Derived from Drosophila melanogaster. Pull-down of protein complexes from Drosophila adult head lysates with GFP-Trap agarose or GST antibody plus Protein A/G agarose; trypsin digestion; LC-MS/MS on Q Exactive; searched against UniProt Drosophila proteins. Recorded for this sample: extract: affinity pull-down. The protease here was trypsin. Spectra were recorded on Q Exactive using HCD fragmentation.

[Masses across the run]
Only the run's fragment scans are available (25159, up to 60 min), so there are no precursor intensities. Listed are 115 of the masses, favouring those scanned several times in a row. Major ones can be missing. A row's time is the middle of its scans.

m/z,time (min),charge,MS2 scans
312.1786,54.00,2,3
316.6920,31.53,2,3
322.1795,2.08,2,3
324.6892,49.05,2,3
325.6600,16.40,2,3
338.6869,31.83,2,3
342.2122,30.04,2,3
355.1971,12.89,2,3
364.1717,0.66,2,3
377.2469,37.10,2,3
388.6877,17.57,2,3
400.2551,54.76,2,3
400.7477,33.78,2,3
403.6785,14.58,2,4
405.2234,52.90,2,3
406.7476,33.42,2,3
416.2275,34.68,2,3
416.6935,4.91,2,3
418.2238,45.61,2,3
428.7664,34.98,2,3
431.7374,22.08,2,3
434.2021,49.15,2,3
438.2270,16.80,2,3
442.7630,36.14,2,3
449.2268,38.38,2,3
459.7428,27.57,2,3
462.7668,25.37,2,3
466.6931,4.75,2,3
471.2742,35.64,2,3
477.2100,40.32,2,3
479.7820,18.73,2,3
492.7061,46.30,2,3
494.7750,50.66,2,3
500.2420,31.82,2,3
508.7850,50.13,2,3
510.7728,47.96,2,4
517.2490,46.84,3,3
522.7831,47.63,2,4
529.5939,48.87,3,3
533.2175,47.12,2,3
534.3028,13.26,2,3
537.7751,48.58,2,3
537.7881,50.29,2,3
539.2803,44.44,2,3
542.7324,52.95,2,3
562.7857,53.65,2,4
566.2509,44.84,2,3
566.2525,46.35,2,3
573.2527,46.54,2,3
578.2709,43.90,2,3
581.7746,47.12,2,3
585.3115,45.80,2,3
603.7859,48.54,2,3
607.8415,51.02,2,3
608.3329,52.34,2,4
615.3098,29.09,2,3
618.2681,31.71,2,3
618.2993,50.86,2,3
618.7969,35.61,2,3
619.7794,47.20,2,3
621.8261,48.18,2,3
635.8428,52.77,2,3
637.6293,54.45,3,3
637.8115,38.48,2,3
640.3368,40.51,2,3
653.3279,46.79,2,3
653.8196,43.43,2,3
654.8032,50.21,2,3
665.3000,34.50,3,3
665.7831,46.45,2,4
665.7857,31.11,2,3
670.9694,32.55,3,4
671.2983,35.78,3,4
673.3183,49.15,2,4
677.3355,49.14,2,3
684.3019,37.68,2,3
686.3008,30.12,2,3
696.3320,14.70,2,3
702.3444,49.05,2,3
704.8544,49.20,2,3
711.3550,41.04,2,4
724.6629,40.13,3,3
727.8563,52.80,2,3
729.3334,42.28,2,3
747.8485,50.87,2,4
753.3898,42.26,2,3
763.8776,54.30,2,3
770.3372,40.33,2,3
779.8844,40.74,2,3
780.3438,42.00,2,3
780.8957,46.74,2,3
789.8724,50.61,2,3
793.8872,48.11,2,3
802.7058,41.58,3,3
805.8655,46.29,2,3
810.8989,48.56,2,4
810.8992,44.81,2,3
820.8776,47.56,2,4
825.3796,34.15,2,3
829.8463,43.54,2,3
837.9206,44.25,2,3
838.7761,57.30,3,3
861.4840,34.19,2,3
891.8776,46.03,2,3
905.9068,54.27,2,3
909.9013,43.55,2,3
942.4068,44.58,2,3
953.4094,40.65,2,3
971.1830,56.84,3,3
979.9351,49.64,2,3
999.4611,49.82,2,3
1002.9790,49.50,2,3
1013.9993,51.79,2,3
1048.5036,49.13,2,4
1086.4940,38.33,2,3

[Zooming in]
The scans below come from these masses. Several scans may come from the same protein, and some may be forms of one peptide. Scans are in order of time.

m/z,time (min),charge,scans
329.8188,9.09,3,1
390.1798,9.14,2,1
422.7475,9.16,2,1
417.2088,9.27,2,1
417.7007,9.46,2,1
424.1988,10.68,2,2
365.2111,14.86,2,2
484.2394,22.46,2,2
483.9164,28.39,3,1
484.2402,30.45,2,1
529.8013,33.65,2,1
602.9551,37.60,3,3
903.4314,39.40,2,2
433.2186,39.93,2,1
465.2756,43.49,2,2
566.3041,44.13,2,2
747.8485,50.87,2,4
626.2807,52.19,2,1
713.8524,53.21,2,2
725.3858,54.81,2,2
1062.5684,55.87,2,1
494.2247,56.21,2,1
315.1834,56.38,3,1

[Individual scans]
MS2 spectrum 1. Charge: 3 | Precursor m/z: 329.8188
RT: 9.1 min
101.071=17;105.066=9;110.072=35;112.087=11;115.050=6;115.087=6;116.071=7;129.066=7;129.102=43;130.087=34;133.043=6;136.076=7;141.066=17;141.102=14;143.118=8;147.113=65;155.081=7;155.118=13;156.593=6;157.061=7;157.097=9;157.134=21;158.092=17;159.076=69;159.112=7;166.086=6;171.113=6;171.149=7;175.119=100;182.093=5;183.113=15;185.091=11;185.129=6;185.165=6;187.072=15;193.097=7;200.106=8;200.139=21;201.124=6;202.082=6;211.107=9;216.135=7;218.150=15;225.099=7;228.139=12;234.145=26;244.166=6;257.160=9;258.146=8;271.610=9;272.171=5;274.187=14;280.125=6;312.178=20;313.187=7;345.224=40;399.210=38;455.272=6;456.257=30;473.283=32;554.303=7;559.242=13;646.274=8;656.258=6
Best hit: NLNSC(cam)SHR (firm)
Ions assigned:
101.071=17 none;105.066=9 none;110.072=35 imm. H;112.087=11 imm. R-NH3;115.050=6 none;115.087=6 none;116.071=7 none;129.066=7 none;129.102=43 none;130.087=34 none;133.043=6 imm. C(cam);136.076=7 none;141.066=17 none;141.102=14 none;143.118=8 none;147.113=65 none;155.081=7 none;155.118=13 none;156.593=6 y2++;157.061=7 none;157.097=9 none;157.134=21 none;158.092=17 y1-NH3;159.076=69 none;159.112=7 none;166.086=6 none;171.113=6 none;171.149=7 none;175.119=100 y1;182.093=5 none;183.113=15 none;185.091=11 none;185.129=6 none;185.165=6 none;187.072=15 none;193.097=7 none;200.106=8 y3++;200.139=21 a2;201.124=6 none;202.082=6 none;211.107=9 b2-NH3;216.135=7 none;218.150=15 none;225.099=7 none;228.139=12 none;234.145=26 none;244.166=6 none;257.160=9 none;258.146=8 none;271.610=9 y4-NH3++;272.171=5 none;274.187=14 none;280.125=6 y4++;312.178=20 y2;313.187=7 none;345.224=40 none;399.210=38 y3;455.272=6 none;456.257=30 none;473.283=32 none;554.303=7 none;559.242=13 y4;646.274=8 y5;656.258=6 none

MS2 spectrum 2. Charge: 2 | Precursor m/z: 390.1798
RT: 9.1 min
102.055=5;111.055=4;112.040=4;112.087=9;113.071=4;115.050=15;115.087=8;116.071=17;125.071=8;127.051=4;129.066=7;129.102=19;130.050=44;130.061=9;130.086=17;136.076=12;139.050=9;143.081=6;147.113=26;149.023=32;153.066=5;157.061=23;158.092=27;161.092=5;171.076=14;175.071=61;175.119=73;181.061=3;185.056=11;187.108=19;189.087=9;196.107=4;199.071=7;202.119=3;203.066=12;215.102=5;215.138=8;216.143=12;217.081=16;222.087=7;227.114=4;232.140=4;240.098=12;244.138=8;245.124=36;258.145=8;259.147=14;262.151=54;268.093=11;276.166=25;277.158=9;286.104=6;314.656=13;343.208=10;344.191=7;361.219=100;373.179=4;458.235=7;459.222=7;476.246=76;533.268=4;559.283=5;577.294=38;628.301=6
Best hit: DSTDVSR (firm)
Ions assigned:
102.055=5 none;111.055=4 none;112.040=4 none;112.087=9 imm. R-NH3;113.071=4 none;115.050=15 none;115.087=8 none;116.071=17 none;125.071=8 none;127.051=4 none;129.066=7 none;129.102=19 none;130.050=44 none;130.061=9 none;130.086=17 none;136.076=12 none;139.050=9 none;143.081=6 none;147.113=26 none;149.023=32 none;153.066=5 none;157.061=23 none;158.092=27 y1-NH3;161.092=5 int(ST-CO);171.076=14 int(ST-H2O);175.071=61 a2;175.119=73 y1;181.061=3 none;185.056=11 b2-H2O;187.108=19 int(VS);189.087=9 int(ST);196.107=4 none;199.071=7 int(TD-H2O);202.119=3 none;203.066=12 b2;215.102=5 int(DV);215.138=8 none;216.143=12 none;217.081=16 int(TD);222.087=7 none;227.114=4 none;232.140=4 none;240.098=12 none;244.138=8 y2-H2O;245.124=36 y2-NH3;258.145=8 none;259.147=14 none;262.151=54 y2;268.093=11 none;276.166=25 none;277.158=9 none;286.104=6 b3-H2O;314.656=13 none;343.208=10 y3-H2O;344.191=7 y3-NH3;361.219=100 y3;373.179=4 none;458.235=7 y4-H2O;459.222=7 y4-NH3;476.246=76 y4;533.268=4 none;559.283=5 y5-H2O;577.294=38 y5;628.301=6 none

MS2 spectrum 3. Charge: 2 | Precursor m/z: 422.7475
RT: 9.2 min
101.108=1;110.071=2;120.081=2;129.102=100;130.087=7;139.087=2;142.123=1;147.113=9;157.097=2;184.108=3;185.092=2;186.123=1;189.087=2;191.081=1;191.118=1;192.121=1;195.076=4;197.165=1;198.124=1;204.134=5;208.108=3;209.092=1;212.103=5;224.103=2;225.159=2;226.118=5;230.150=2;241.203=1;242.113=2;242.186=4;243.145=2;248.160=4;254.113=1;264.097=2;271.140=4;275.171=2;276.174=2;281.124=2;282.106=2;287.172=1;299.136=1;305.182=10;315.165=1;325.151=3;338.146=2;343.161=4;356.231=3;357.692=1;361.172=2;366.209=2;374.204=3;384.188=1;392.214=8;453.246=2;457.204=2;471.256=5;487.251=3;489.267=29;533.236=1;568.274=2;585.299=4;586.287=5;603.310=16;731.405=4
Best hit: LKNPSGTK (firm)
Ions assigned:
101.108=1 imm. K;110.071=2 none;120.081=2 none;129.102=100 y1-H2O;130.087=7 y1-NH3;139.087=2 none;142.123=1 none;147.113=9 y1;157.097=2 none;184.108=3 none;185.092=2 none;186.123=1 none;189.087=2 none;191.081=1 none;191.118=1 none;192.121=1 none;195.076=4 none;197.165=1 none;198.124=1 none;204.134=5 none;208.108=3 none;209.092=1 none;212.103=5 none;224.103=2 int(PSG-H2O);225.159=2 b2-NH3;226.118=5 none;230.150=2 y2-H2O;241.203=1 none;242.113=2 int(PSG);242.186=4 b2;243.145=2 none;248.160=4 y2;254.113=1 none;264.097=2 none;271.140=4 none;275.171=2 none;276.174=2 none;281.124=2 int(NPS-H2O);282.106=2 none;287.172=1 y3-H2O;299.136=1 int(NPS);305.182=10 y3;315.165=1 none;325.151=3 none;338.146=2 none;343.161=4 int(PSGT);356.231=3 b3;357.692=1 y7-NH3++;361.172=2 none;366.209=2 y7++;374.204=3 y4-H2O;384.188=1 none;392.214=8 y4;453.246=2 none;457.204=2 none;471.256=5 y5-H2O;487.251=3 none;489.267=29 y5;533.236=1 none;568.274=2 none;585.299=4 y6-H2O;586.287=5 y6-NH3;603.310=16 y6;731.405=4 y7

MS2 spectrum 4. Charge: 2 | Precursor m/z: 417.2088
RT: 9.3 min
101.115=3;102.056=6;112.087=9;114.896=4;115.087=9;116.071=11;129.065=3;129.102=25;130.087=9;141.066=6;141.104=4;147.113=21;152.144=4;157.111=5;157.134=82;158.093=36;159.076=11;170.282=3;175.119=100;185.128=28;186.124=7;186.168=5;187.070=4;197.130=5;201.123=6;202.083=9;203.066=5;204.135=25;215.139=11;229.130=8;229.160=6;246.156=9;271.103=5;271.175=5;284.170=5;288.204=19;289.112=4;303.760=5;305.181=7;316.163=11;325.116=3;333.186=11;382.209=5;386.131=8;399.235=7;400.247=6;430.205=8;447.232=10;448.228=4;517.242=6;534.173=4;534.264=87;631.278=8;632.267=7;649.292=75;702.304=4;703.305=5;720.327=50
Best hit: LADSNSAR (firm)
Ions assigned:
101.115=3 none;102.056=6 none;112.087=9 imm. R-NH3;114.896=4 none;115.087=9 none;116.071=11 none;129.065=3 none;129.102=25 none;130.087=9 none;141.066=6 int(SA-H2O);141.104=4 none;147.113=21 none;152.144=4 none;157.111=5 none;157.134=82 a2;158.093=36 y1-NH3;159.076=11 int(SA);170.282=3 none;175.119=100 y1;185.128=28 b2;186.124=7 none;186.168=5 none;187.070=4 int(AD);197.130=5 none;201.123=6 none;202.083=9 int(SN);203.066=5 int(DS);204.135=25 none;215.139=11 none;229.130=8 y2-NH3;229.160=6 none;246.156=9 y2;271.103=5 none;271.175=5 none;284.170=5 none;288.204=19 none;289.112=4 none;303.760=5 none;305.181=7 none;316.163=11 y3-NH3;325.116=3 none;333.186=11 y3;382.209=5 none;386.131=8 none;399.235=7 none;400.247=6 none;430.205=8 y4-NH3;447.232=10 y4;448.228=4 none;517.242=6 y5-NH3;534.173=4 none;534.264=87 y5;631.278=8 y6-H2O;632.267=7 y6-NH3;649.292=75 y6;702.304=4 none;703.305=5 y7-NH3;720.327=50 y7

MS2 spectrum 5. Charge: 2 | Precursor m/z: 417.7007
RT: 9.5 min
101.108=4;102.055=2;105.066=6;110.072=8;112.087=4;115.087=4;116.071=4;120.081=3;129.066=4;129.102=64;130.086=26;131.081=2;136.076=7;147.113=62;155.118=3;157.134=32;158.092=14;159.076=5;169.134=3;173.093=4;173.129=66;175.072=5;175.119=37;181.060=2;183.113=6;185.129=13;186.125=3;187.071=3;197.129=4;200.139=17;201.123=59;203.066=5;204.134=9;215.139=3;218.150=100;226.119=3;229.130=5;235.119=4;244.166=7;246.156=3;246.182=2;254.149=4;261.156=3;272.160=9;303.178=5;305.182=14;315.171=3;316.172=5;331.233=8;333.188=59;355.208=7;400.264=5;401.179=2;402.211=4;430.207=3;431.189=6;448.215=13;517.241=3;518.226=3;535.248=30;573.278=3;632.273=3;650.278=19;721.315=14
Relative to scan 4, this peptide measures about 0.98 Da heavier. Shared peaks include scan 4's b2, y1, y2 and y3. Shifted by that mass: scan 4's y4 to 448.215, y5 to 535.248, y6 to 650.278, y7 to 721.315.
Best hit: LADSN(deam)SAR (firm)
Ions assigned:
101.108=4 none;102.055=2 none;105.066=6 none;110.072=8 none;112.087=4 imm. R-NH3;115.087=4 none;116.071=4 none;120.081=3 none;129.066=4 none;129.102=64 none;130.086=26 none;131.081=2 none;136.076=7 none;147.113=62 none;155.118=3 none;157.134=32 a2;158.092=14 y1-NH3;159.076=5 none;169.134=3 none;173.093=4 none;173.129=66 none;175.072=5 none;175.119=37 y1;181.060=2 none;183.113=6 none;185.129=13 b2;186.125=3 none;187.071=3 none;197.129=4 none;200.139=17 none;201.123=59 none;203.066=5 none;204.134=9 none;215.139=3 none;218.150=100 none;226.119=3 none;229.130=5 y2-NH3;235.119=4 none;244.166=7 none;246.156=3 y2;246.182=2 none;254.149=4 none;261.156=3 none;272.160=9 a3;303.178=5 none;305.182=14 none;315.171=3 none;316.172=5 none;331.233=8 none;333.188=59 y3;355.208=7 none;400.264=5 none;401.179=2 none;402.211=4 none;430.207=3 y4-H2O;431.189=6 y4-NH3;448.215=13 y4;517.241=3 y5-H2O;518.226=3 y5-NH3;535.248=30 y5;573.278=3 none;632.273=3 none;650.278=19 y6;721.315=14 y7

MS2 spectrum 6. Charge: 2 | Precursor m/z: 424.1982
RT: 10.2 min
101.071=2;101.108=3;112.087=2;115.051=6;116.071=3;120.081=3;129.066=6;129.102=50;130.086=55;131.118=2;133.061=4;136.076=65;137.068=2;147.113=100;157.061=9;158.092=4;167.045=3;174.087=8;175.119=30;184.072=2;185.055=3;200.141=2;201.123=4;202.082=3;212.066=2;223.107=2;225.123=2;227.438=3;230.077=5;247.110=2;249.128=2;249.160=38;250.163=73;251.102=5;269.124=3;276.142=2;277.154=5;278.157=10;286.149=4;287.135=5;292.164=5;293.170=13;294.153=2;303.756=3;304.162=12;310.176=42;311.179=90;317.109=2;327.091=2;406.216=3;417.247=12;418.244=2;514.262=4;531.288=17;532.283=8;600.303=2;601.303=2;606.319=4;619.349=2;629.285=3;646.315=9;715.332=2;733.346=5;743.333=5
Best hit: NSN(deam)NIER (firm)
Ions assigned:
101.071=2 none;101.108=3 none;112.087=2 imm. R-NH3;115.051=6 none;116.071=3 none;120.081=3 none;129.066=6 none;129.102=50 none;130.086=55 none;131.118=2 none;133.061=4 none;136.076=65 none;137.068=2 none;147.113=100 none;157.061=9 none;158.092=4 y1-NH3;167.045=3 none;174.087=8 a2;175.119=30 y1;184.072=2 b2-H2O;185.055=3 b2-NH3;200.141=2 none;201.123=4 none;202.082=3 b2;212.066=2 none;223.107=2 none;225.123=2 none;227.438=3 none;230.077=5 none;247.110=2 none;249.128=2 none;249.160=38 none;250.163=73 none;251.102=5 none;269.124=3 none;276.142=2 none;277.154=5 none;278.157=10 none;286.149=4 y2-H2O;287.135=5 y2-NH3;292.164=5 none;293.170=13 none;294.153=2 none;303.756=3 none;304.162=12 y2;310.176=42 none;311.179=90 none;317.109=2 b3;327.091=2 none;406.216=3 none;417.247=12 y3;418.244=2 none;514.262=4 y4-NH3;531.288=17 y4;532.283=8 none;600.303=2 none;601.303=2 none;606.319=4 none;619.349=2 none;629.285=3 y5-NH3;646.315=9 y5;715.332=2 y6-H2O;733.346=5 y6;743.333=5 none

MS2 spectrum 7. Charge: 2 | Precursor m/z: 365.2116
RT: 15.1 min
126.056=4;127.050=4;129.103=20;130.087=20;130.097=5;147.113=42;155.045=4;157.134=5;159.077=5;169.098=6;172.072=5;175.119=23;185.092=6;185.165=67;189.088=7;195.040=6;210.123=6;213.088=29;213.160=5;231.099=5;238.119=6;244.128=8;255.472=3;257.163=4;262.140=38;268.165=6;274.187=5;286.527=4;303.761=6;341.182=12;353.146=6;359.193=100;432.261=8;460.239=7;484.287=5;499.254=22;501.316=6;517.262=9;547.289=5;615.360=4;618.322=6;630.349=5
Best hit: VIGTPDK (firm)
Ions assigned:
126.056=4 none;127.050=4 none;129.103=20 y1-H2O;130.087=20 y1-NH3;130.097=5 none;147.113=42 y1;155.045=4 none;157.134=5 none;159.077=5 int(GT);169.098=6 none;172.072=5 none;175.119=23 none;185.092=6 int(PD-CO);185.165=67 a2;189.088=7 none;195.040=6 none;210.123=6 none;213.088=29 int(PD);213.160=5 b2;231.099=5 none;238.119=6 none;244.128=8 y2-H2O;255.472=3 none;257.163=4 none;262.140=38 y2;268.165=6 none;274.187=5 none;286.527=4 none;303.761=6 none;341.182=12 y3-H2O;353.146=6 none;359.193=100 y3;432.261=8 none;460.239=7 y4;484.287=5 none;499.254=22 y5-H2O;501.316=6 none;517.262=9 y5;547.289=5 none;615.360=4 none;618.322=6 none;630.349=5 y6

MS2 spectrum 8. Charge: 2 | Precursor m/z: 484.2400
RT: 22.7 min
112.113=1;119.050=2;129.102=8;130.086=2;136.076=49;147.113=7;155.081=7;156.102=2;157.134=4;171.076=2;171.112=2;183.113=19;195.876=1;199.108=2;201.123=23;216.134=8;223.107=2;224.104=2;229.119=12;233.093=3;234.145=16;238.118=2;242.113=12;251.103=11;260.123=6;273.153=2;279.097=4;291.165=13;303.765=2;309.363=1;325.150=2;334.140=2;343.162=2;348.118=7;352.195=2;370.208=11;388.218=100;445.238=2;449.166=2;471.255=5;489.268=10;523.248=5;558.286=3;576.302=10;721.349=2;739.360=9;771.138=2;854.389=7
Best hit: LDYSTPGSK (firm)
Ions assigned:
112.113=1 none;119.050=2 none;129.102=8 y1-H2O;130.086=2 y1-NH3;136.076=49 imm. Y;147.113=7 y1;155.081=7 int(PG);156.102=2 none;157.134=4 none;171.076=2 none;171.112=2 int(TP-CO);183.113=19 none;195.876=1 none;199.108=2 int(TP);201.123=23 a2;216.134=8 y2-H2O;223.107=2 int(YS-CO);224.104=2 int(PGS-H2O);229.119=12 b2;233.093=3 int(YS-H2O);234.145=16 y2;238.118=2 none;242.113=12 int(PGS);251.103=11 int(YS);260.123=6 none;273.153=2 y3-H2O;279.097=4 int(DY);291.165=13 y3;303.765=2 none;309.363=1 none;325.150=2 none;334.140=2 none;343.162=2 int(STPG);348.118=7 none;352.195=2 none;370.208=11 y4-H2O;388.218=100 y4;445.238=2 none;449.166=2 none;471.255=5 y5-H2O;489.268=10 y5;523.248=5 none;558.286=3 y6-H2O;576.302=10 y6;721.349=2 y7-H2O;739.360=9 y7;771.138=2 none;854.389=7 y8

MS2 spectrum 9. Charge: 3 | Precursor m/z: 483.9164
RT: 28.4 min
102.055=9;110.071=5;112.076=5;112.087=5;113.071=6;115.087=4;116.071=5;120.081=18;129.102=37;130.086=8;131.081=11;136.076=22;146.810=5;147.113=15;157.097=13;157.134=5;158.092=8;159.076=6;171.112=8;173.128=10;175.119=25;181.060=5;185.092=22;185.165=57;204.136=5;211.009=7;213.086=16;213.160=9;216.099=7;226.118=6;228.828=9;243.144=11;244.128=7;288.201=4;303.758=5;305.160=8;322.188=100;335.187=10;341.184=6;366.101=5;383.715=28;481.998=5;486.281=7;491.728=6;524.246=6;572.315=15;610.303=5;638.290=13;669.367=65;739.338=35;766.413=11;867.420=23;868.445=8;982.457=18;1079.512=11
Compared with scan 7, this peptide measures about 720.32 Da heavier. Recurring here: that scan's b2. Shifted by that mass: that scan's y2 to 982.457 (y8 here), y3 to 1079.512 (y9 here).
Best hit: VIGTPDKTNSDFR (firm)
Ions assigned:
102.055=9 none;110.071=5 none;112.076=5 none;112.087=5 imm. R-NH3;113.071=6 none;115.087=4 none;116.071=5 none;120.081=18 imm. F;129.102=37 none;130.086=8 none;131.081=11 int(GT-CO);136.076=22 none;146.810=5 none;147.113=15 none;157.097=13 none;157.134=5 none;158.092=8 y1-NH3;159.076=6 int(GT);171.112=8 int(IG);173.128=10 none;175.119=25 y1;181.060=5 none;185.092=22 int(PD-CO);185.165=57 a2;204.136=5 none;211.009=7 none;213.086=16 int(PD);213.160=9 b2;216.099=7 int(TN);226.118=6 none;228.828=9 none;243.144=11 none;244.128=7 int(DK);288.201=4 none;303.758=5 none;305.160=8 y2-NH3;322.188=100 y2;335.187=10 none;341.184=6 int(PDK);366.101=5 none;383.715=28 none;481.998=5 none;486.281=7 none;491.728=6 y8++;524.246=6 y4;572.315=15 none;610.303=5 none;638.290=13 y5;669.367=65 none;739.338=35 y6;766.413=11 none;867.420=23 none;868.445=8 none;982.457=18 y8;1079.512=11 y9

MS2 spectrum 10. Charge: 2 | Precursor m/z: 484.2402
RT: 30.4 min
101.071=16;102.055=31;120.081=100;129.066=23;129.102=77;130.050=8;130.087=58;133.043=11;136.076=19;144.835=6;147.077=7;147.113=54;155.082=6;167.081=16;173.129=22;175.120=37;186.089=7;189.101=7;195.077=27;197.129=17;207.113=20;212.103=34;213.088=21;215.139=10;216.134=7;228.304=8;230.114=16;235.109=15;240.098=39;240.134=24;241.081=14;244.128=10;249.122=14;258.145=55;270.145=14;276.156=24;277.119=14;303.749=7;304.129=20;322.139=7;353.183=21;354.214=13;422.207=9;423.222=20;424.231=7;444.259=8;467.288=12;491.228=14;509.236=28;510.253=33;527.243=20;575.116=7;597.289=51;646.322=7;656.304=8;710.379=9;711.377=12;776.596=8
Best hit: QELSSFEK (firm)
Ions assigned:
101.071=16 a1;102.055=31 imm. E;120.081=100 imm. F;129.066=23 none;129.102=77 y1-H2O;130.050=8 none;130.087=58 y1-NH3;133.043=11 none;136.076=19 none;144.835=6 none;147.077=7 none;147.113=54 y1;155.082=6 none;167.081=16 none;173.129=22 none;175.120=37 none;186.089=7 none;189.101=7 none;195.077=27 none;197.129=17 none;207.113=20 int(SF-CO);212.103=34 none;213.088=21 none;215.139=10 none;216.134=7 none;228.304=8 none;230.114=16 a2;235.109=15 int(SF);240.098=39 b2-H2O;240.134=24 none;241.081=14 b2-NH3;244.128=10 none;249.122=14 int(FE-CO);258.145=55 y2-H2O;270.145=14 none;276.156=24 y2;277.119=14 int(FE);303.749=7 none;304.129=20 int(SSF-H2O);322.139=7 int(SSF);353.183=21 b3-H2O;354.214=13 none;422.207=9 none;423.222=20 y3;424.231=7 none;444.259=8 none;467.288=12 none;491.228=14 none;509.236=28 none;510.253=33 y4;527.243=20 b5-H2O;575.116=7 none;597.289=51 y5;646.322=7 none;656.304=8 none;710.379=9 y6;711.377=12 none;776.596=8 none

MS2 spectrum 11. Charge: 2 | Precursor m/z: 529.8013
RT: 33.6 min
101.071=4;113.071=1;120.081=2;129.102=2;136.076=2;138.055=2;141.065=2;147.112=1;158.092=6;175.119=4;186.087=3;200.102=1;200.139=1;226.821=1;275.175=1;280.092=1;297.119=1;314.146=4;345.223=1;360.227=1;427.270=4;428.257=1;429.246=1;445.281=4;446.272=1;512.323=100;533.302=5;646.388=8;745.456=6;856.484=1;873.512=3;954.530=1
Best hit: NAQVLSTGLR (firm)
Ions assigned:
101.071=4 imm. Q;113.071=1 none;120.081=2 none;129.102=2 none;136.076=2 none;138.055=2 none;141.065=2 none;147.112=1 none;158.092=6 a2;175.119=4 y1;186.087=3 b2;200.102=1 none;200.139=1 none;226.821=1 none;275.175=1 none;280.092=1 none;297.119=1 b3-NH3;314.146=4 b3;345.223=1 y3;360.227=1 none;427.270=4 none;428.257=1 y4-H2O;429.246=1 y4-NH3;445.281=4 none;446.272=1 y4;512.323=100 none;533.302=5 y5;646.388=8 y6;745.456=6 y7;856.484=1 y8-NH3;873.512=3 y8;954.530=1 none

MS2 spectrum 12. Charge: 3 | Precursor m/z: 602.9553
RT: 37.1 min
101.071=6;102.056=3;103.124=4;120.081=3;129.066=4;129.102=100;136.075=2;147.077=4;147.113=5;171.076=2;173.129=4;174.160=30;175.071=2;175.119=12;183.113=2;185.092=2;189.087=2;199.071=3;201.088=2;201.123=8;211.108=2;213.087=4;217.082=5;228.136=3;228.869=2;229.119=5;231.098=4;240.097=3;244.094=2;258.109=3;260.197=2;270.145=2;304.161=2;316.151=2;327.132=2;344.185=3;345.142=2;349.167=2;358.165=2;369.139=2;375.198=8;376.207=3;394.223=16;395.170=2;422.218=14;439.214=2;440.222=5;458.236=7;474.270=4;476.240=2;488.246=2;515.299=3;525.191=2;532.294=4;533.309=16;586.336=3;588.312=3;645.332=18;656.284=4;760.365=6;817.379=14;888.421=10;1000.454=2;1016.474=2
Best hit: SSTSLSEVQAGN(deam)GNVAER (firm)
Ions assigned:
101.071=6 imm. Q;102.056=3 imm. E;103.124=4 none;120.081=3 none;129.066=4 none;129.102=100 none;136.075=2 none;147.077=4 a2;147.113=5 none;171.076=2 none;173.129=4 none;174.160=30 none;175.071=2 b2;175.119=12 y1;183.113=2 none;185.092=2 none;189.087=2 none;199.071=3 none;201.088=2 none;201.123=8 none;211.108=2 none;213.087=4 none;217.082=5 none;228.136=3 none;228.869=2 none;229.119=5 none;231.098=4 none;240.097=3 none;244.094=2 int(AGN(deam));258.109=3 b3-H2O;260.197=2 none;270.145=2 none;304.161=2 y2;316.151=2 int(SEV);327.132=2 none;344.185=3 none;345.142=2 b4-H2O;349.167=2 none;358.165=2 y3-NH3;369.139=2 none;375.198=8 y3;376.207=3 none;394.223=16 none;395.170=2 none;422.218=14 none;439.214=2 none;440.222=5 none;458.236=7 none;474.270=4 y4;476.240=2 b5;488.246=2 none;515.299=3 none;525.191=2 none;532.294=4 none;533.309=16 none;586.336=3 none;588.312=3 y5;645.332=18 y6;656.284=4 none;760.365=6 y7;817.379=14 y8;888.421=10 y9;1000.454=2 none;1016.474=2 y10

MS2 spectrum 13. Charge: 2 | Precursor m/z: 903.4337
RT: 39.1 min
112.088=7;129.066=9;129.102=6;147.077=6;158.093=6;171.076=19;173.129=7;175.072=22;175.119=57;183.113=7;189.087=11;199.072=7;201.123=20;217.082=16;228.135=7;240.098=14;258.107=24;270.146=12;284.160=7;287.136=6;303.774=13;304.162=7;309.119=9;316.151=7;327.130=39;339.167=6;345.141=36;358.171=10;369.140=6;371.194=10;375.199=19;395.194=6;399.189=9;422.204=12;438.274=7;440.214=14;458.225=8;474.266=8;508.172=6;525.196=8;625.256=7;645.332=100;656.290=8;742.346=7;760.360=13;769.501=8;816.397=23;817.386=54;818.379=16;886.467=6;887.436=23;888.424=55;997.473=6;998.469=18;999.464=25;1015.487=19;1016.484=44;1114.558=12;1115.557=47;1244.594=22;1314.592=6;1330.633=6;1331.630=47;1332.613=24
Compared with scan 12, this peptide measures about 0.99 Da lighter. The peaks in common include scan 12's b2, y1, y2, y3, y4 and y6. Moved by the same mass: that scan's y8 to 816.397, y9 to 887.436, y10 to 1015.487.
Best hit: SSTSLSEVQAGNGNVAER (firm)
Ions assigned:
112.088=7 imm. R-NH3;129.066=9 int(AG);129.102=6 none;147.077=6 a2;158.093=6 y1-NH3;171.076=19 int(ST-H2O);173.129=7 int(SL-CO);175.072=22 b2;175.119=57 y1;183.113=7 int(SL-H2O);189.087=11 int(ST);199.072=7 int(SE-H2O);201.123=20 int(SL);217.082=16 int(SE);228.135=7 int(VQ);240.098=14 none;258.107=24 b3-H2O;270.146=12 none;284.160=7 none;287.136=6 y2-NH3;303.774=13 none;304.162=7 y2;309.119=9 none;316.151=7 int(SEV);327.130=39 none;339.167=6 none;345.141=36 b4-H2O;358.171=10 y3-NH3;369.140=6 none;371.194=10 none;375.199=19 y3;395.194=6 none;399.189=9 none;422.204=12 none;438.274=7 none;440.214=14 none;458.225=8 b5-H2O;474.266=8 y4;508.172=6 none;525.196=8 none;625.256=7 none;645.332=100 y6;656.290=8 none;742.346=7 y7-NH3;760.360=13 none;769.501=8 none;816.397=23 y8;817.386=54 none;818.379=16 none;886.467=6 none;887.436=23 y9;888.424=55 none;997.473=6 y10-H2O;998.469=18 y10-NH3;999.464=25 none;1015.487=19 y10;1016.484=44 none;1114.558=12 y11;1115.557=47 none;1244.594=22 none;1314.592=6 b14-H2O;1330.633=6 y13;1331.630=47 none;1332.613=24 b14

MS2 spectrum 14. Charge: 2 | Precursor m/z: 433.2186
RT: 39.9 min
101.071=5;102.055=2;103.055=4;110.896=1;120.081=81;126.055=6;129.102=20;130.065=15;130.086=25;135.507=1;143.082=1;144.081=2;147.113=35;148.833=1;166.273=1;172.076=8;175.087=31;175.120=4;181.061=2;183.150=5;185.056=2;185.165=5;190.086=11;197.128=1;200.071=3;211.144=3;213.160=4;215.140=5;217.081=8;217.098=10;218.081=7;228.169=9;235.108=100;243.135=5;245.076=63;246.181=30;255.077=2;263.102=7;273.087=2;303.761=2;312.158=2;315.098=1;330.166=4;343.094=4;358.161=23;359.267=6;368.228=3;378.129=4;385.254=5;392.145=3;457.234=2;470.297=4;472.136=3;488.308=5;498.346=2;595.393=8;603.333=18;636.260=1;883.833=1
Best hit: DFDEIVK (firm)
Ions assigned:
101.071=5 none;102.055=2 imm. E;103.055=4 none;110.896=1 none;120.081=81 imm. F;126.055=6 none;129.102=20 y1-H2O;130.065=15 none;130.086=25 y1-NH3;135.507=1 none;143.082=1 none;144.081=2 none;147.113=35 y1;148.833=1 none;166.273=1 none;172.076=8 none;175.087=31 none;175.120=4 none;181.061=2 none;183.150=5 none;185.056=2 none;185.165=5 int(IV-CO);190.086=11 none;197.128=1 none;200.071=3 none;211.144=3 none;213.160=4 int(IV);215.140=5 int(EI-CO);217.081=8 int(DE-CO);217.098=10 none;218.081=7 none;228.169=9 y2-H2O;235.108=100 a2;243.135=5 int(EI);245.076=63 int(DE);246.181=30 y2;255.077=2 none;263.102=7 b2;273.087=2 none;303.761=2 none;312.158=2 none;315.098=1 none;330.166=4 none;343.094=4 none;358.161=23 int(DEI);359.267=6 y3;368.228=3 none;378.129=4 b3;385.254=5 none;392.145=3 int(FDE);457.234=2 none;470.297=4 y4-H2O;472.136=3 none;488.308=5 y4;498.346=2 none;595.393=8 none;603.333=18 y5;636.260=1 none;883.833=1 none

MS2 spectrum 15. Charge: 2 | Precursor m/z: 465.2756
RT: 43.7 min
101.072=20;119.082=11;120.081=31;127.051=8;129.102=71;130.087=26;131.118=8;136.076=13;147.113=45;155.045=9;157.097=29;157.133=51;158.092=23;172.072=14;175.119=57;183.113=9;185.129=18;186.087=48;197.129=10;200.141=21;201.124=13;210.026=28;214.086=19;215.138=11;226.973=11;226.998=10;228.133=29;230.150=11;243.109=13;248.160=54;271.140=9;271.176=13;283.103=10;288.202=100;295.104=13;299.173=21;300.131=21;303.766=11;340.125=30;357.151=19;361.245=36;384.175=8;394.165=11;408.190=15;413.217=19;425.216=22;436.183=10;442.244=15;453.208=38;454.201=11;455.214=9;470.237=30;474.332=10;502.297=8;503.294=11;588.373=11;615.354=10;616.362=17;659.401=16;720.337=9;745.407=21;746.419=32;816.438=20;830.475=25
Best hit: VGNANIITK (firm)
Ions assigned:
101.072=20 none;119.082=11 none;120.081=31 none;127.051=8 none;129.102=71 a2;130.087=26 y1-NH3;131.118=8 none;136.076=13 none;147.113=45 y1;155.045=9 none;157.097=29 b2;157.133=51 none;158.092=23 none;172.072=14 none;175.119=57 none;183.113=9 none;185.129=18 none;186.087=48 none;197.129=10 none;200.141=21 none;201.124=13 none;210.026=28 none;214.086=19 none;215.138=11 none;226.973=11 none;226.998=10 none;228.133=29 none;230.150=11 y2-H2O;243.109=13 int(GNA);248.160=54 y2;271.140=9 b3;271.176=13 none;283.103=10 none;288.202=100 none;295.104=13 none;299.173=21 int(ANI);300.131=21 int(NAN);303.766=11 none;340.125=30 none;357.151=19 int(GNAN);361.245=36 y3;384.175=8 none;394.165=11 none;408.190=15 none;413.217=19 int(NANI);425.216=22 none;436.183=10 none;442.244=15 none;453.208=38 none;454.201=11 none;455.214=9 none;470.237=30 none;474.332=10 y4;502.297=8 none;503.294=11 none;588.373=11 y5;615.354=10 none;616.362=17 none;659.401=16 y6;720.337=9 none;745.407=21 none;746.419=32 none;816.438=20 none;830.475=25 y8

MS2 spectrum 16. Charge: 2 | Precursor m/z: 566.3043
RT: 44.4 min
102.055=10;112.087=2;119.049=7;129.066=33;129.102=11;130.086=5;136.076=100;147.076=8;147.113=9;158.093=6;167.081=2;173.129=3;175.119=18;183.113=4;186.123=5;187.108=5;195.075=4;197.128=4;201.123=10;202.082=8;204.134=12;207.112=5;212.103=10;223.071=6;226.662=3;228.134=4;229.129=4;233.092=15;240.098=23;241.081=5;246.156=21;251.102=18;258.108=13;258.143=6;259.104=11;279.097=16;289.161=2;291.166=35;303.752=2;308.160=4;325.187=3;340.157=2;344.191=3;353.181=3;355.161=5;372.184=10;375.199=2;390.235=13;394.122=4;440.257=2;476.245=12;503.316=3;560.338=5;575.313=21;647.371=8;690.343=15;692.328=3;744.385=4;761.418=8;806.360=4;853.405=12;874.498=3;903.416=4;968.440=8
Best hit: EQINSGLVSGK (firm)
Ions assigned:
102.055=10 a1;112.087=2 none;119.049=7 none;129.066=33 none;129.102=11 y1-H2O;130.086=5 y1-NH3;136.076=100 none;147.076=8 none;147.113=9 y1;158.093=6 none;167.081=2 none;173.129=3 none;175.119=18 none;183.113=4 none;186.123=5 y2-H2O;187.108=5 y2-NH3;195.075=4 none;197.128=4 none;201.123=10 none;202.082=8 none;204.134=12 y2;207.112=5 none;212.103=10 none;223.071=6 none;226.662=3 none;228.134=4 none;229.129=4 none;233.092=15 none;240.098=23 b2-H2O;241.081=5 b2-NH3;246.156=21 none;251.102=18 none;258.108=13 b2;258.143=6 int(SGL);259.104=11 int(NSG);279.097=16 none;289.161=2 none;291.166=35 y3;303.752=2 none;308.160=4 none;325.187=3 none;340.157=2 none;344.191=3 none;353.181=3 b3-H2O;355.161=5 none;372.184=10 none;375.199=2 none;390.235=13 y4;394.122=4 none;440.257=2 none;476.245=12 none;503.316=3 y5;560.338=5 y6;575.313=21 none;647.371=8 y7;690.343=15 none;692.328=3 none;744.385=4 y8-NH3;761.418=8 y8;806.360=4 none;853.405=12 none;874.498=3 y9;903.416=4 none;968.440=8 none
Looks chimeric with: YDYDVTEAR (2+, m/z 566.25): y1 at 175.119, y2 at 246.156, b2 at 279.097, y3 at 375.199, y4 at 476.245, y5 at 575.313, y6 at 690.343, y7 at 853.405

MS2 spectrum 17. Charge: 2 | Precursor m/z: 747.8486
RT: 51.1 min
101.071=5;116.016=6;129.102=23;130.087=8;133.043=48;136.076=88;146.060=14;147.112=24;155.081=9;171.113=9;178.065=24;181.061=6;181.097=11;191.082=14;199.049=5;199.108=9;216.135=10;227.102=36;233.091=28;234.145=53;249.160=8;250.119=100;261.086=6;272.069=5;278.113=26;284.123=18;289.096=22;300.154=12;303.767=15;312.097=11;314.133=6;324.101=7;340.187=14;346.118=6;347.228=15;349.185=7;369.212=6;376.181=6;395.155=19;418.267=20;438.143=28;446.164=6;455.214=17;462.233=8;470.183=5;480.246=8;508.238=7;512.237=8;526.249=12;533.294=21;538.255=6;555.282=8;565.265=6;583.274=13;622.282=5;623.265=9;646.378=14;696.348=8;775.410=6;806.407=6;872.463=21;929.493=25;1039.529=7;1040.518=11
Best hit: NYC(cam)QGPEIDAISK (firm)
Ions assigned:
101.071=5 imm. Q;116.016=6 none;129.102=23 y1-H2O;130.087=8 y1-NH3;133.043=48 imm. C(cam);136.076=88 imm. Y;146.060=14 none;147.112=24 y1;155.081=9 int(GP);171.113=9 none;178.065=24 none;181.061=6 none;181.097=11 none;191.082=14 none;199.049=5 none;199.108=9 int(PE-CO);216.135=10 y2-H2O;227.102=36 int(PE);233.091=28 none;234.145=53 y2;249.160=8 none;250.119=100 a2;261.086=6 b2-NH3;272.069=5 none;278.113=26 b2;284.123=18 int(GPE);289.096=22 int(C(cam)Q);300.154=12 int(IDA);303.767=15 none;312.097=11 none;314.133=6 none;324.101=7 int(YC(cam));340.187=14 int(PEI);346.118=6 int(C(cam)QG);347.228=15 y3;349.185=7 none;369.212=6 none;376.181=6 none;395.155=19 none;418.267=20 y4;438.143=28 b3;446.164=6 none;455.214=17 int(PEID);462.233=8 none;470.183=5 none;480.246=8 none;508.238=7 none;512.237=8 none;526.249=12 int(PEIDA);533.294=21 y5;538.255=6 none;555.282=8 none;565.265=6 none;583.274=13 none;622.282=5 none;623.265=9 none;646.378=14 y6;696.348=8 none;775.410=6 y7;806.407=6 none;872.463=21 y8;929.493=25 y9;1039.529=7 y10-H2O;1040.518=11 y10-NH3

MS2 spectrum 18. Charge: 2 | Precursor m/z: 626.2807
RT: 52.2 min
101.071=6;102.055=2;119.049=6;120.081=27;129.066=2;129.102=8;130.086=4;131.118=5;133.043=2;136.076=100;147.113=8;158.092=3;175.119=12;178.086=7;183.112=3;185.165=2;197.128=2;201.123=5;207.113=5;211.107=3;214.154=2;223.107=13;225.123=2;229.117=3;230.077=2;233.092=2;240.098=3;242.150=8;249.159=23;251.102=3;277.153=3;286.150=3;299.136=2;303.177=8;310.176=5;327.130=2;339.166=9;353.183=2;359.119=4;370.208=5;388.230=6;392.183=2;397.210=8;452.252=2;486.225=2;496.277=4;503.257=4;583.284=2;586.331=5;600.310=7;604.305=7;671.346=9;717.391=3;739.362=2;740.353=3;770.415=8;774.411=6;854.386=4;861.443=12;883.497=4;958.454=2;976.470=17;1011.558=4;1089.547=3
Best hit: YSFN(deam)NEVSYK (fair); YSFNN(deam)EVSYK (speculative)
Positional isomers that this scan does not fully resolve.
Ions assigned for the first candidate:
101.071=6 none;102.055=2 imm. E;119.049=6 none;120.081=27 imm. F;129.066=2 none;129.102=8 y1-H2O;130.086=4 y1-NH3;131.118=5 none;133.043=2 none;136.076=100 imm. Y;147.113=8 y1;158.092=3 none;175.119=12 none;178.086=7 none;183.112=3 none;185.165=2 none;197.128=2 none;201.123=5 int(EV-CO);207.113=5 none;211.107=3 int(EV-H2O);214.154=2 none;223.107=13 a2;225.123=2 none;229.117=3 int(EV);230.077=2 int(N(deam)N);233.092=2 b2-H2O;240.098=3 none;242.150=8 none;249.159=23 none;251.102=3 b2;277.153=3 none;286.150=3 none;299.136=2 none;303.177=8 none;310.176=5 y2;327.130=2 none;339.166=9 none;353.183=2 none;359.119=4 int(N(deam)NE);370.208=5 none;388.230=6 none;392.183=2 none;397.210=8 y3;452.252=2 none;486.225=2 none;496.277=4 y4;503.257=4 none;583.284=2 none;586.331=5 none;600.310=7 none;604.305=7 none;671.346=9 none;717.391=3 none;739.362=2 y6;740.353=3 none;770.415=8 none;774.411=6 none;854.386=4 y7;861.443=12 none;883.497=4 none;958.454=2 none;976.470=17 none;1011.558=4 none;1089.547=3 none

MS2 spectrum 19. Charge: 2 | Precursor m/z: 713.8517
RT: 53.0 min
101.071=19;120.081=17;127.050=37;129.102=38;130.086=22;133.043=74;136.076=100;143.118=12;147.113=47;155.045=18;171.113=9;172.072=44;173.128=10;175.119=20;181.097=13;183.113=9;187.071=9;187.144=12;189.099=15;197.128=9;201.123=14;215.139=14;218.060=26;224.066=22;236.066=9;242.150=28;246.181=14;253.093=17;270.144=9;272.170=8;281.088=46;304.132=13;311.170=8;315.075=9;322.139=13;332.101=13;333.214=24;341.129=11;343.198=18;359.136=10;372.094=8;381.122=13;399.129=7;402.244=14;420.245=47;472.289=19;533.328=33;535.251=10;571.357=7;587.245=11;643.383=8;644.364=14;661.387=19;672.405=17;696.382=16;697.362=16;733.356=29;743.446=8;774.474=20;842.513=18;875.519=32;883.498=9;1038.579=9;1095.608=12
Best hit: GNC(cam)GYTLQLSSVK (firm)
Ions assigned:
101.071=19 imm. Q;120.081=17 none;127.050=37 none;129.102=38 y1-H2O;130.086=22 y1-NH3;133.043=74 imm. C(cam);136.076=100 imm. Y;143.118=12 none;147.113=47 y1;155.045=18 b2-NH3;171.113=9 none;172.072=44 b2;173.128=10 none;175.119=20 none;181.097=13 none;183.113=9 none;187.071=9 none;187.144=12 none;189.099=15 none;197.128=9 none;201.123=14 none;215.139=14 none;218.060=26 none;224.066=22 none;236.066=9 none;242.150=28 none;246.181=14 y2;253.093=17 none;270.144=9 none;272.170=8 none;281.088=46 none;304.132=13 int(GYT-H2O);311.170=8 none;315.075=9 b3-NH3;322.139=13 int(GYT);332.101=13 b3;333.214=24 y3;341.129=11 none;343.198=18 int(TLQ);359.136=10 none;372.094=8 b4-NH3;381.122=13 int(C(cam)GY);399.129=7 none;402.244=14 none;420.245=47 y4;472.289=19 none;533.328=33 y5;535.251=10 none;571.357=7 none;587.245=11 none;643.383=8 y6-H2O;644.364=14 y6-NH3;661.387=19 y6;672.405=17 none;696.382=16 none;697.362=16 none;733.356=29 none;743.446=8 none;774.474=20 y7;842.513=18 none;875.519=32 y8;883.498=9 none;1038.579=9 y9;1095.608=12 y10

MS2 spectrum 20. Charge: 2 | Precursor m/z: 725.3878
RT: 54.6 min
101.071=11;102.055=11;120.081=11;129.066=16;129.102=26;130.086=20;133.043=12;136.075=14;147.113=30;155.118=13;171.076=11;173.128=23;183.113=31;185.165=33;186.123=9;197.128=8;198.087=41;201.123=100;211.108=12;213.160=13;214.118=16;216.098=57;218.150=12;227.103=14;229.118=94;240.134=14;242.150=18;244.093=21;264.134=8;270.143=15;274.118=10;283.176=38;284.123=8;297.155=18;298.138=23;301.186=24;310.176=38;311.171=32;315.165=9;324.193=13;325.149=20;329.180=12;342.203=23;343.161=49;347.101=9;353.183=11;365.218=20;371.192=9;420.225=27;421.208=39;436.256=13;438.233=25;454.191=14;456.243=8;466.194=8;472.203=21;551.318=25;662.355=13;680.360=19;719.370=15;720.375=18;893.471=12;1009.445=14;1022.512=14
Best hit: AGSLVENVEIQYK (good)
Ions assigned:
101.071=11 a2;102.055=11 imm. E;120.081=11 none;129.066=16 b2;129.102=26 y1-H2O;130.086=20 y1-NH3;133.043=12 none;136.075=14 imm. Y;147.113=30 y1;155.118=13 none;171.076=11 none;173.128=23 none;183.113=31 none;185.165=33 none;186.123=9 none;197.128=8 none;198.087=41 b3-H2O;201.123=100 none;211.108=12 none;213.160=13 none;214.118=16 none;216.098=57 b3;218.150=12 none;227.103=14 none;229.118=94 none;240.134=14 none;242.150=18 none;244.093=21 none;264.134=8 none;270.143=15 none;274.118=10 none;283.176=38 none;284.123=8 none;297.155=18 none;298.138=23 none;301.186=24 a4;310.176=38 y2;311.171=32 b4-H2O;315.165=9 none;324.193=13 none;325.149=20 int(VEN-H2O);329.180=12 b4;342.203=23 none;343.161=49 int(VEN);347.101=9 none;353.183=11 int(EIQ-H2O);365.218=20 none;371.192=9 int(EIQ);420.225=27 y3-H2O;421.208=39 y3-NH3;436.256=13 none;438.233=25 y3;454.191=14 none;456.243=8 int(LVEN);466.194=8 none;472.203=21 int(ENVE);551.318=25 y4;662.355=13 y5-H2O;680.360=19 y5;719.370=15 none;720.375=18 none;893.471=12 y7;1009.445=14 none;1022.512=14 y8
Looks chimeric with: EVLVC(cam)EGPEAFAK (2+, m/z 724.86): y2 at 218.150, b2 at 229.118, b3 at 342.203, y3 at 365.218, y4 at 436.256, y7 at 719.370

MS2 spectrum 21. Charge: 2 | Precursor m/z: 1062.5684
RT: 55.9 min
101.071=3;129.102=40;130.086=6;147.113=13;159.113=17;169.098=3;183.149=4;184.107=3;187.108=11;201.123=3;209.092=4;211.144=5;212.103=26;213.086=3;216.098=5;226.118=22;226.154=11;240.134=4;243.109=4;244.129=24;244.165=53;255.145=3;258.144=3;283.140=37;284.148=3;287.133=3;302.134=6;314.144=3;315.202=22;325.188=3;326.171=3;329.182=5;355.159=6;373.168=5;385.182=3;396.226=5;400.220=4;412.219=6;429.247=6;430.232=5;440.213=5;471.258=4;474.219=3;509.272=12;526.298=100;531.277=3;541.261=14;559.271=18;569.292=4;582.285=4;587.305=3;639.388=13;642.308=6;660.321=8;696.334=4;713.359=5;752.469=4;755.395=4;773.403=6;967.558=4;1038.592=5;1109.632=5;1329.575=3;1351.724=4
Best hit: SVDKETLNQAASQLLPNAPK (firm)
Ions assigned:
101.071=3 imm. Q;129.102=40 y1-H2O;130.086=6 y1-NH3;147.113=13 y1;159.113=17 a2;169.098=3 b2-H2O;183.149=4 int(LP-CO);184.107=3 int(PN-CO);187.108=11 b2;201.123=3 none;209.092=4 none;211.144=5 int(LP);212.103=26 int(PN);213.086=3 none;216.098=5 int(SQ);226.118=22 none;226.154=11 y2-H2O;240.134=4 int(KE-H2O);243.109=4 int(NQ);244.129=24 int(DK);244.165=53 y2;255.145=3 none;258.144=3 int(KE);283.140=37 int(PNA);284.148=3 none;287.133=3 int(ASQ);302.134=6 b3;314.144=3 int(NQA);315.202=22 y3;325.188=3 int(LPN);326.171=3 none;329.182=5 int(TLN);355.159=6 none;373.168=5 none;385.182=3 int(NQAA);396.226=5 int(LPNA);400.220=4 int(ASQL);412.219=6 b4-H2O;429.247=6 y4;430.232=5 b4;440.213=5 none;471.258=4 none;474.219=3 int(DKET);509.272=12 y5-NH3;526.298=100 y5;531.277=3 a5;541.261=14 b5-H2O;559.271=18 b5;569.292=4 none;582.285=4 none;587.305=3 none;639.388=13 y6;642.308=6 b6-H2O;660.321=8 b6;696.334=4 none;713.359=5 none;752.469=4 y7;755.395=4 b7-H2O;773.403=6 b7;967.558=4 y9;1038.592=5 y10;1109.632=5 y11;1329.575=3 none;1351.724=4 y13

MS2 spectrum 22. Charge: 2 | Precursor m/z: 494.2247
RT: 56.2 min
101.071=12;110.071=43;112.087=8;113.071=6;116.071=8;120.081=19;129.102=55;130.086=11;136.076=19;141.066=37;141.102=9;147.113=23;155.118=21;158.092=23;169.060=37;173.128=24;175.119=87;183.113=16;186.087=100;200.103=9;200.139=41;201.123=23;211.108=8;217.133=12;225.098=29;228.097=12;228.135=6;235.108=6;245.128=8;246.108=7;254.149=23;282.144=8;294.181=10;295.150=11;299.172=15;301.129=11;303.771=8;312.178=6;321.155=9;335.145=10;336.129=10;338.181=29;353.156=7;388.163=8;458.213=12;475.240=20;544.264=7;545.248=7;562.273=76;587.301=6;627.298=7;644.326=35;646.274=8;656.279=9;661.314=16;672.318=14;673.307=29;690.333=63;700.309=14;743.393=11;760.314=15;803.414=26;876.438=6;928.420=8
The same neutral mass as scan 1, at another charge, but 47 min later. Shared peaks include that scan's y1, y2 and y5.
Best hit: NLNSC(cam)SHR (good)
Ions assigned:
101.071=12 none;110.071=43 imm. H;112.087=8 imm. R-NH3;113.071=6 none;116.071=8 none;120.081=19 none;129.102=55 none;130.086=11 none;136.076=19 none;141.066=37 none;141.102=9 none;147.113=23 none;155.118=21 none;158.092=23 y1-NH3;169.060=37 none;173.128=24 none;175.119=87 y1;183.113=16 none;186.087=100 none;200.103=9 none;200.139=41 a2;201.123=23 none;211.108=8 b2-NH3;217.133=12 none;225.098=29 none;228.097=12 none;228.135=6 b2;235.108=6 none;245.128=8 none;246.108=7 none;254.149=23 none;282.144=8 none;294.181=10 none;295.150=11 y2-NH3;299.172=15 none;301.129=11 none;303.771=8 none;312.178=6 y2;321.155=9 none;335.145=10 none;336.129=10 none;338.181=29 none;353.156=7 none;388.163=8 none;458.213=12 none;475.240=20 none;544.264=7 none;545.248=7 none;562.273=76 none;587.301=6 none;627.298=7 none;644.326=35 none;646.274=8 y5;656.279=9 none;661.314=16 none;672.318=14 none;673.307=29 none;690.333=63 none;700.309=14 none;743.393=11 none;760.314=15 y6;803.414=26 none;876.438=6 none;928.420=8 none
Looks chimeric with: ANIQSHYR (2+, m/z 494.75): b2 at 186.087, b3 at 299.172, y2 at 338.181, y3 at 475.240, y4 at 562.273, y5 at 690.333, y6 at 803.414

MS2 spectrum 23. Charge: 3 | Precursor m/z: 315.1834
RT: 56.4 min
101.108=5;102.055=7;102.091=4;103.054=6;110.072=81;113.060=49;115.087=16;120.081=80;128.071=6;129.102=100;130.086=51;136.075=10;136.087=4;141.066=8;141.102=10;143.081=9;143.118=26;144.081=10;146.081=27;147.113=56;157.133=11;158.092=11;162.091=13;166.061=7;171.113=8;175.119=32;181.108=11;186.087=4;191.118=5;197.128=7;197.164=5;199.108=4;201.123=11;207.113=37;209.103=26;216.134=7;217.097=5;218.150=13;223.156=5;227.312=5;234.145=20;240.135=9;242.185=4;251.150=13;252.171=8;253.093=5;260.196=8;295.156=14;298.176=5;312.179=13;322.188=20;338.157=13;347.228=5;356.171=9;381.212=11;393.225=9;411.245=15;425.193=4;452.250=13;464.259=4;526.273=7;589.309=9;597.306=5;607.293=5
Best hit: VAALHAFSK (firm)
Ions assigned:
101.108=5 imm. K;102.055=7 none;102.091=4 none;103.054=6 none;110.072=81 imm. H;113.060=49 none;115.087=16 none;120.081=80 imm. F;128.071=6 none;129.102=100 y1-H2O;130.086=51 y1-NH3;136.075=10 none;136.087=4 none;141.066=8 none;141.102=10 none;143.081=9 none;143.118=26 a2;144.081=10 none;146.081=27 none;147.113=56 y1;157.133=11 none;158.092=11 none;162.091=13 none;166.061=7 none;171.113=8 b2;175.119=32 none;181.108=11 none;186.087=4 none;191.118=5 none;197.128=7 none;197.164=5 none;199.108=4 none;201.123=11 none;207.113=37 none;209.103=26 none;216.134=7 y2-H2O;217.097=5 none;218.150=13 none;223.156=5 none;227.312=5 none;234.145=20 y2;240.135=9 none;242.185=4 none;251.150=13 none;252.171=8 none;253.093=5 none;260.196=8 none;295.156=14 y5++;298.176=5 none;312.179=13 none;322.188=20 int(ALH);338.157=13 none;347.228=5 none;356.171=9 int(HAF);381.212=11 y3;393.225=9 int(AALH);411.245=15 none;425.193=4 none;452.250=13 y4;464.259=4 none;526.273=7 none;589.309=9 y5;597.306=5 none;607.293=5 none

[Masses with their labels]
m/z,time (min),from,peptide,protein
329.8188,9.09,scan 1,NLNSC(cam)SHR,apolpp
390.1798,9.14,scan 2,DSTDVSR,apolpp
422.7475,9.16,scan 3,LKNPSGTK,apolpp
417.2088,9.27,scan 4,LADSNSAR,apolpp
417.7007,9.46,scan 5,LADSN(deam)SAR,apolpp
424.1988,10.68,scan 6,NSN(deam)NIER,apolpp
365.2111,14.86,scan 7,VIGTPDK,apolpp
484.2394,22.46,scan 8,LDYSTPGSK,apolpp
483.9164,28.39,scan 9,VIGTPDKTNSDFR,apolpp
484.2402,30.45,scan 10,QELSSFEK,apolpp
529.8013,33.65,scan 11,NAQVLSTGLR,apolpp
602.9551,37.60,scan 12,SSTSLSEVQAGN(deam)GNVAER,apolpp
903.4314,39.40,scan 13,SSTSLSEVQAGNGNVAER,apolpp
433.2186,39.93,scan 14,DFDEIVK,apolpp
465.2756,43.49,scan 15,VGNANIITK,apolpp
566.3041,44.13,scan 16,EQINSGLVSGK,apolpp
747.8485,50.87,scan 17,NYC(cam)QGPEIDAISK,apolpp
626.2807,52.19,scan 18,YSFN(deam)NEVSYK (site uncertain),apolpp
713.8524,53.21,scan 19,GNC(cam)GYTLQLSSVK,apolpp
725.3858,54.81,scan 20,AGSLVENVEIQYK,apolpp
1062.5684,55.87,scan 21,SVDKETLNQAASQLLPNAPK,apolpp
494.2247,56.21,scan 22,NLNSC(cam)SHR,apolpp
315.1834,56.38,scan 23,VAALHAFSK,apolpp

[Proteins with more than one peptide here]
- Scans 1, 2, 3, 4, 5, 6, 7, 8, 9, 10, 11, 12, 13, 14, 15, 16, 17, 18, 19, 20, 21, 22 and 23: 20 peptides of Apolipophorins (apolpp, Q9V496). These scans cover residues 86-98, 177-185, 188-206, 265-272, 397-416, 433-445, 500-508, 577-583, 606-615, 683-689, 772-779, 854-863, 952-969, 1012-1020, 1119-1125, 1233-1253 and 1378-1390 of its 3351 residues.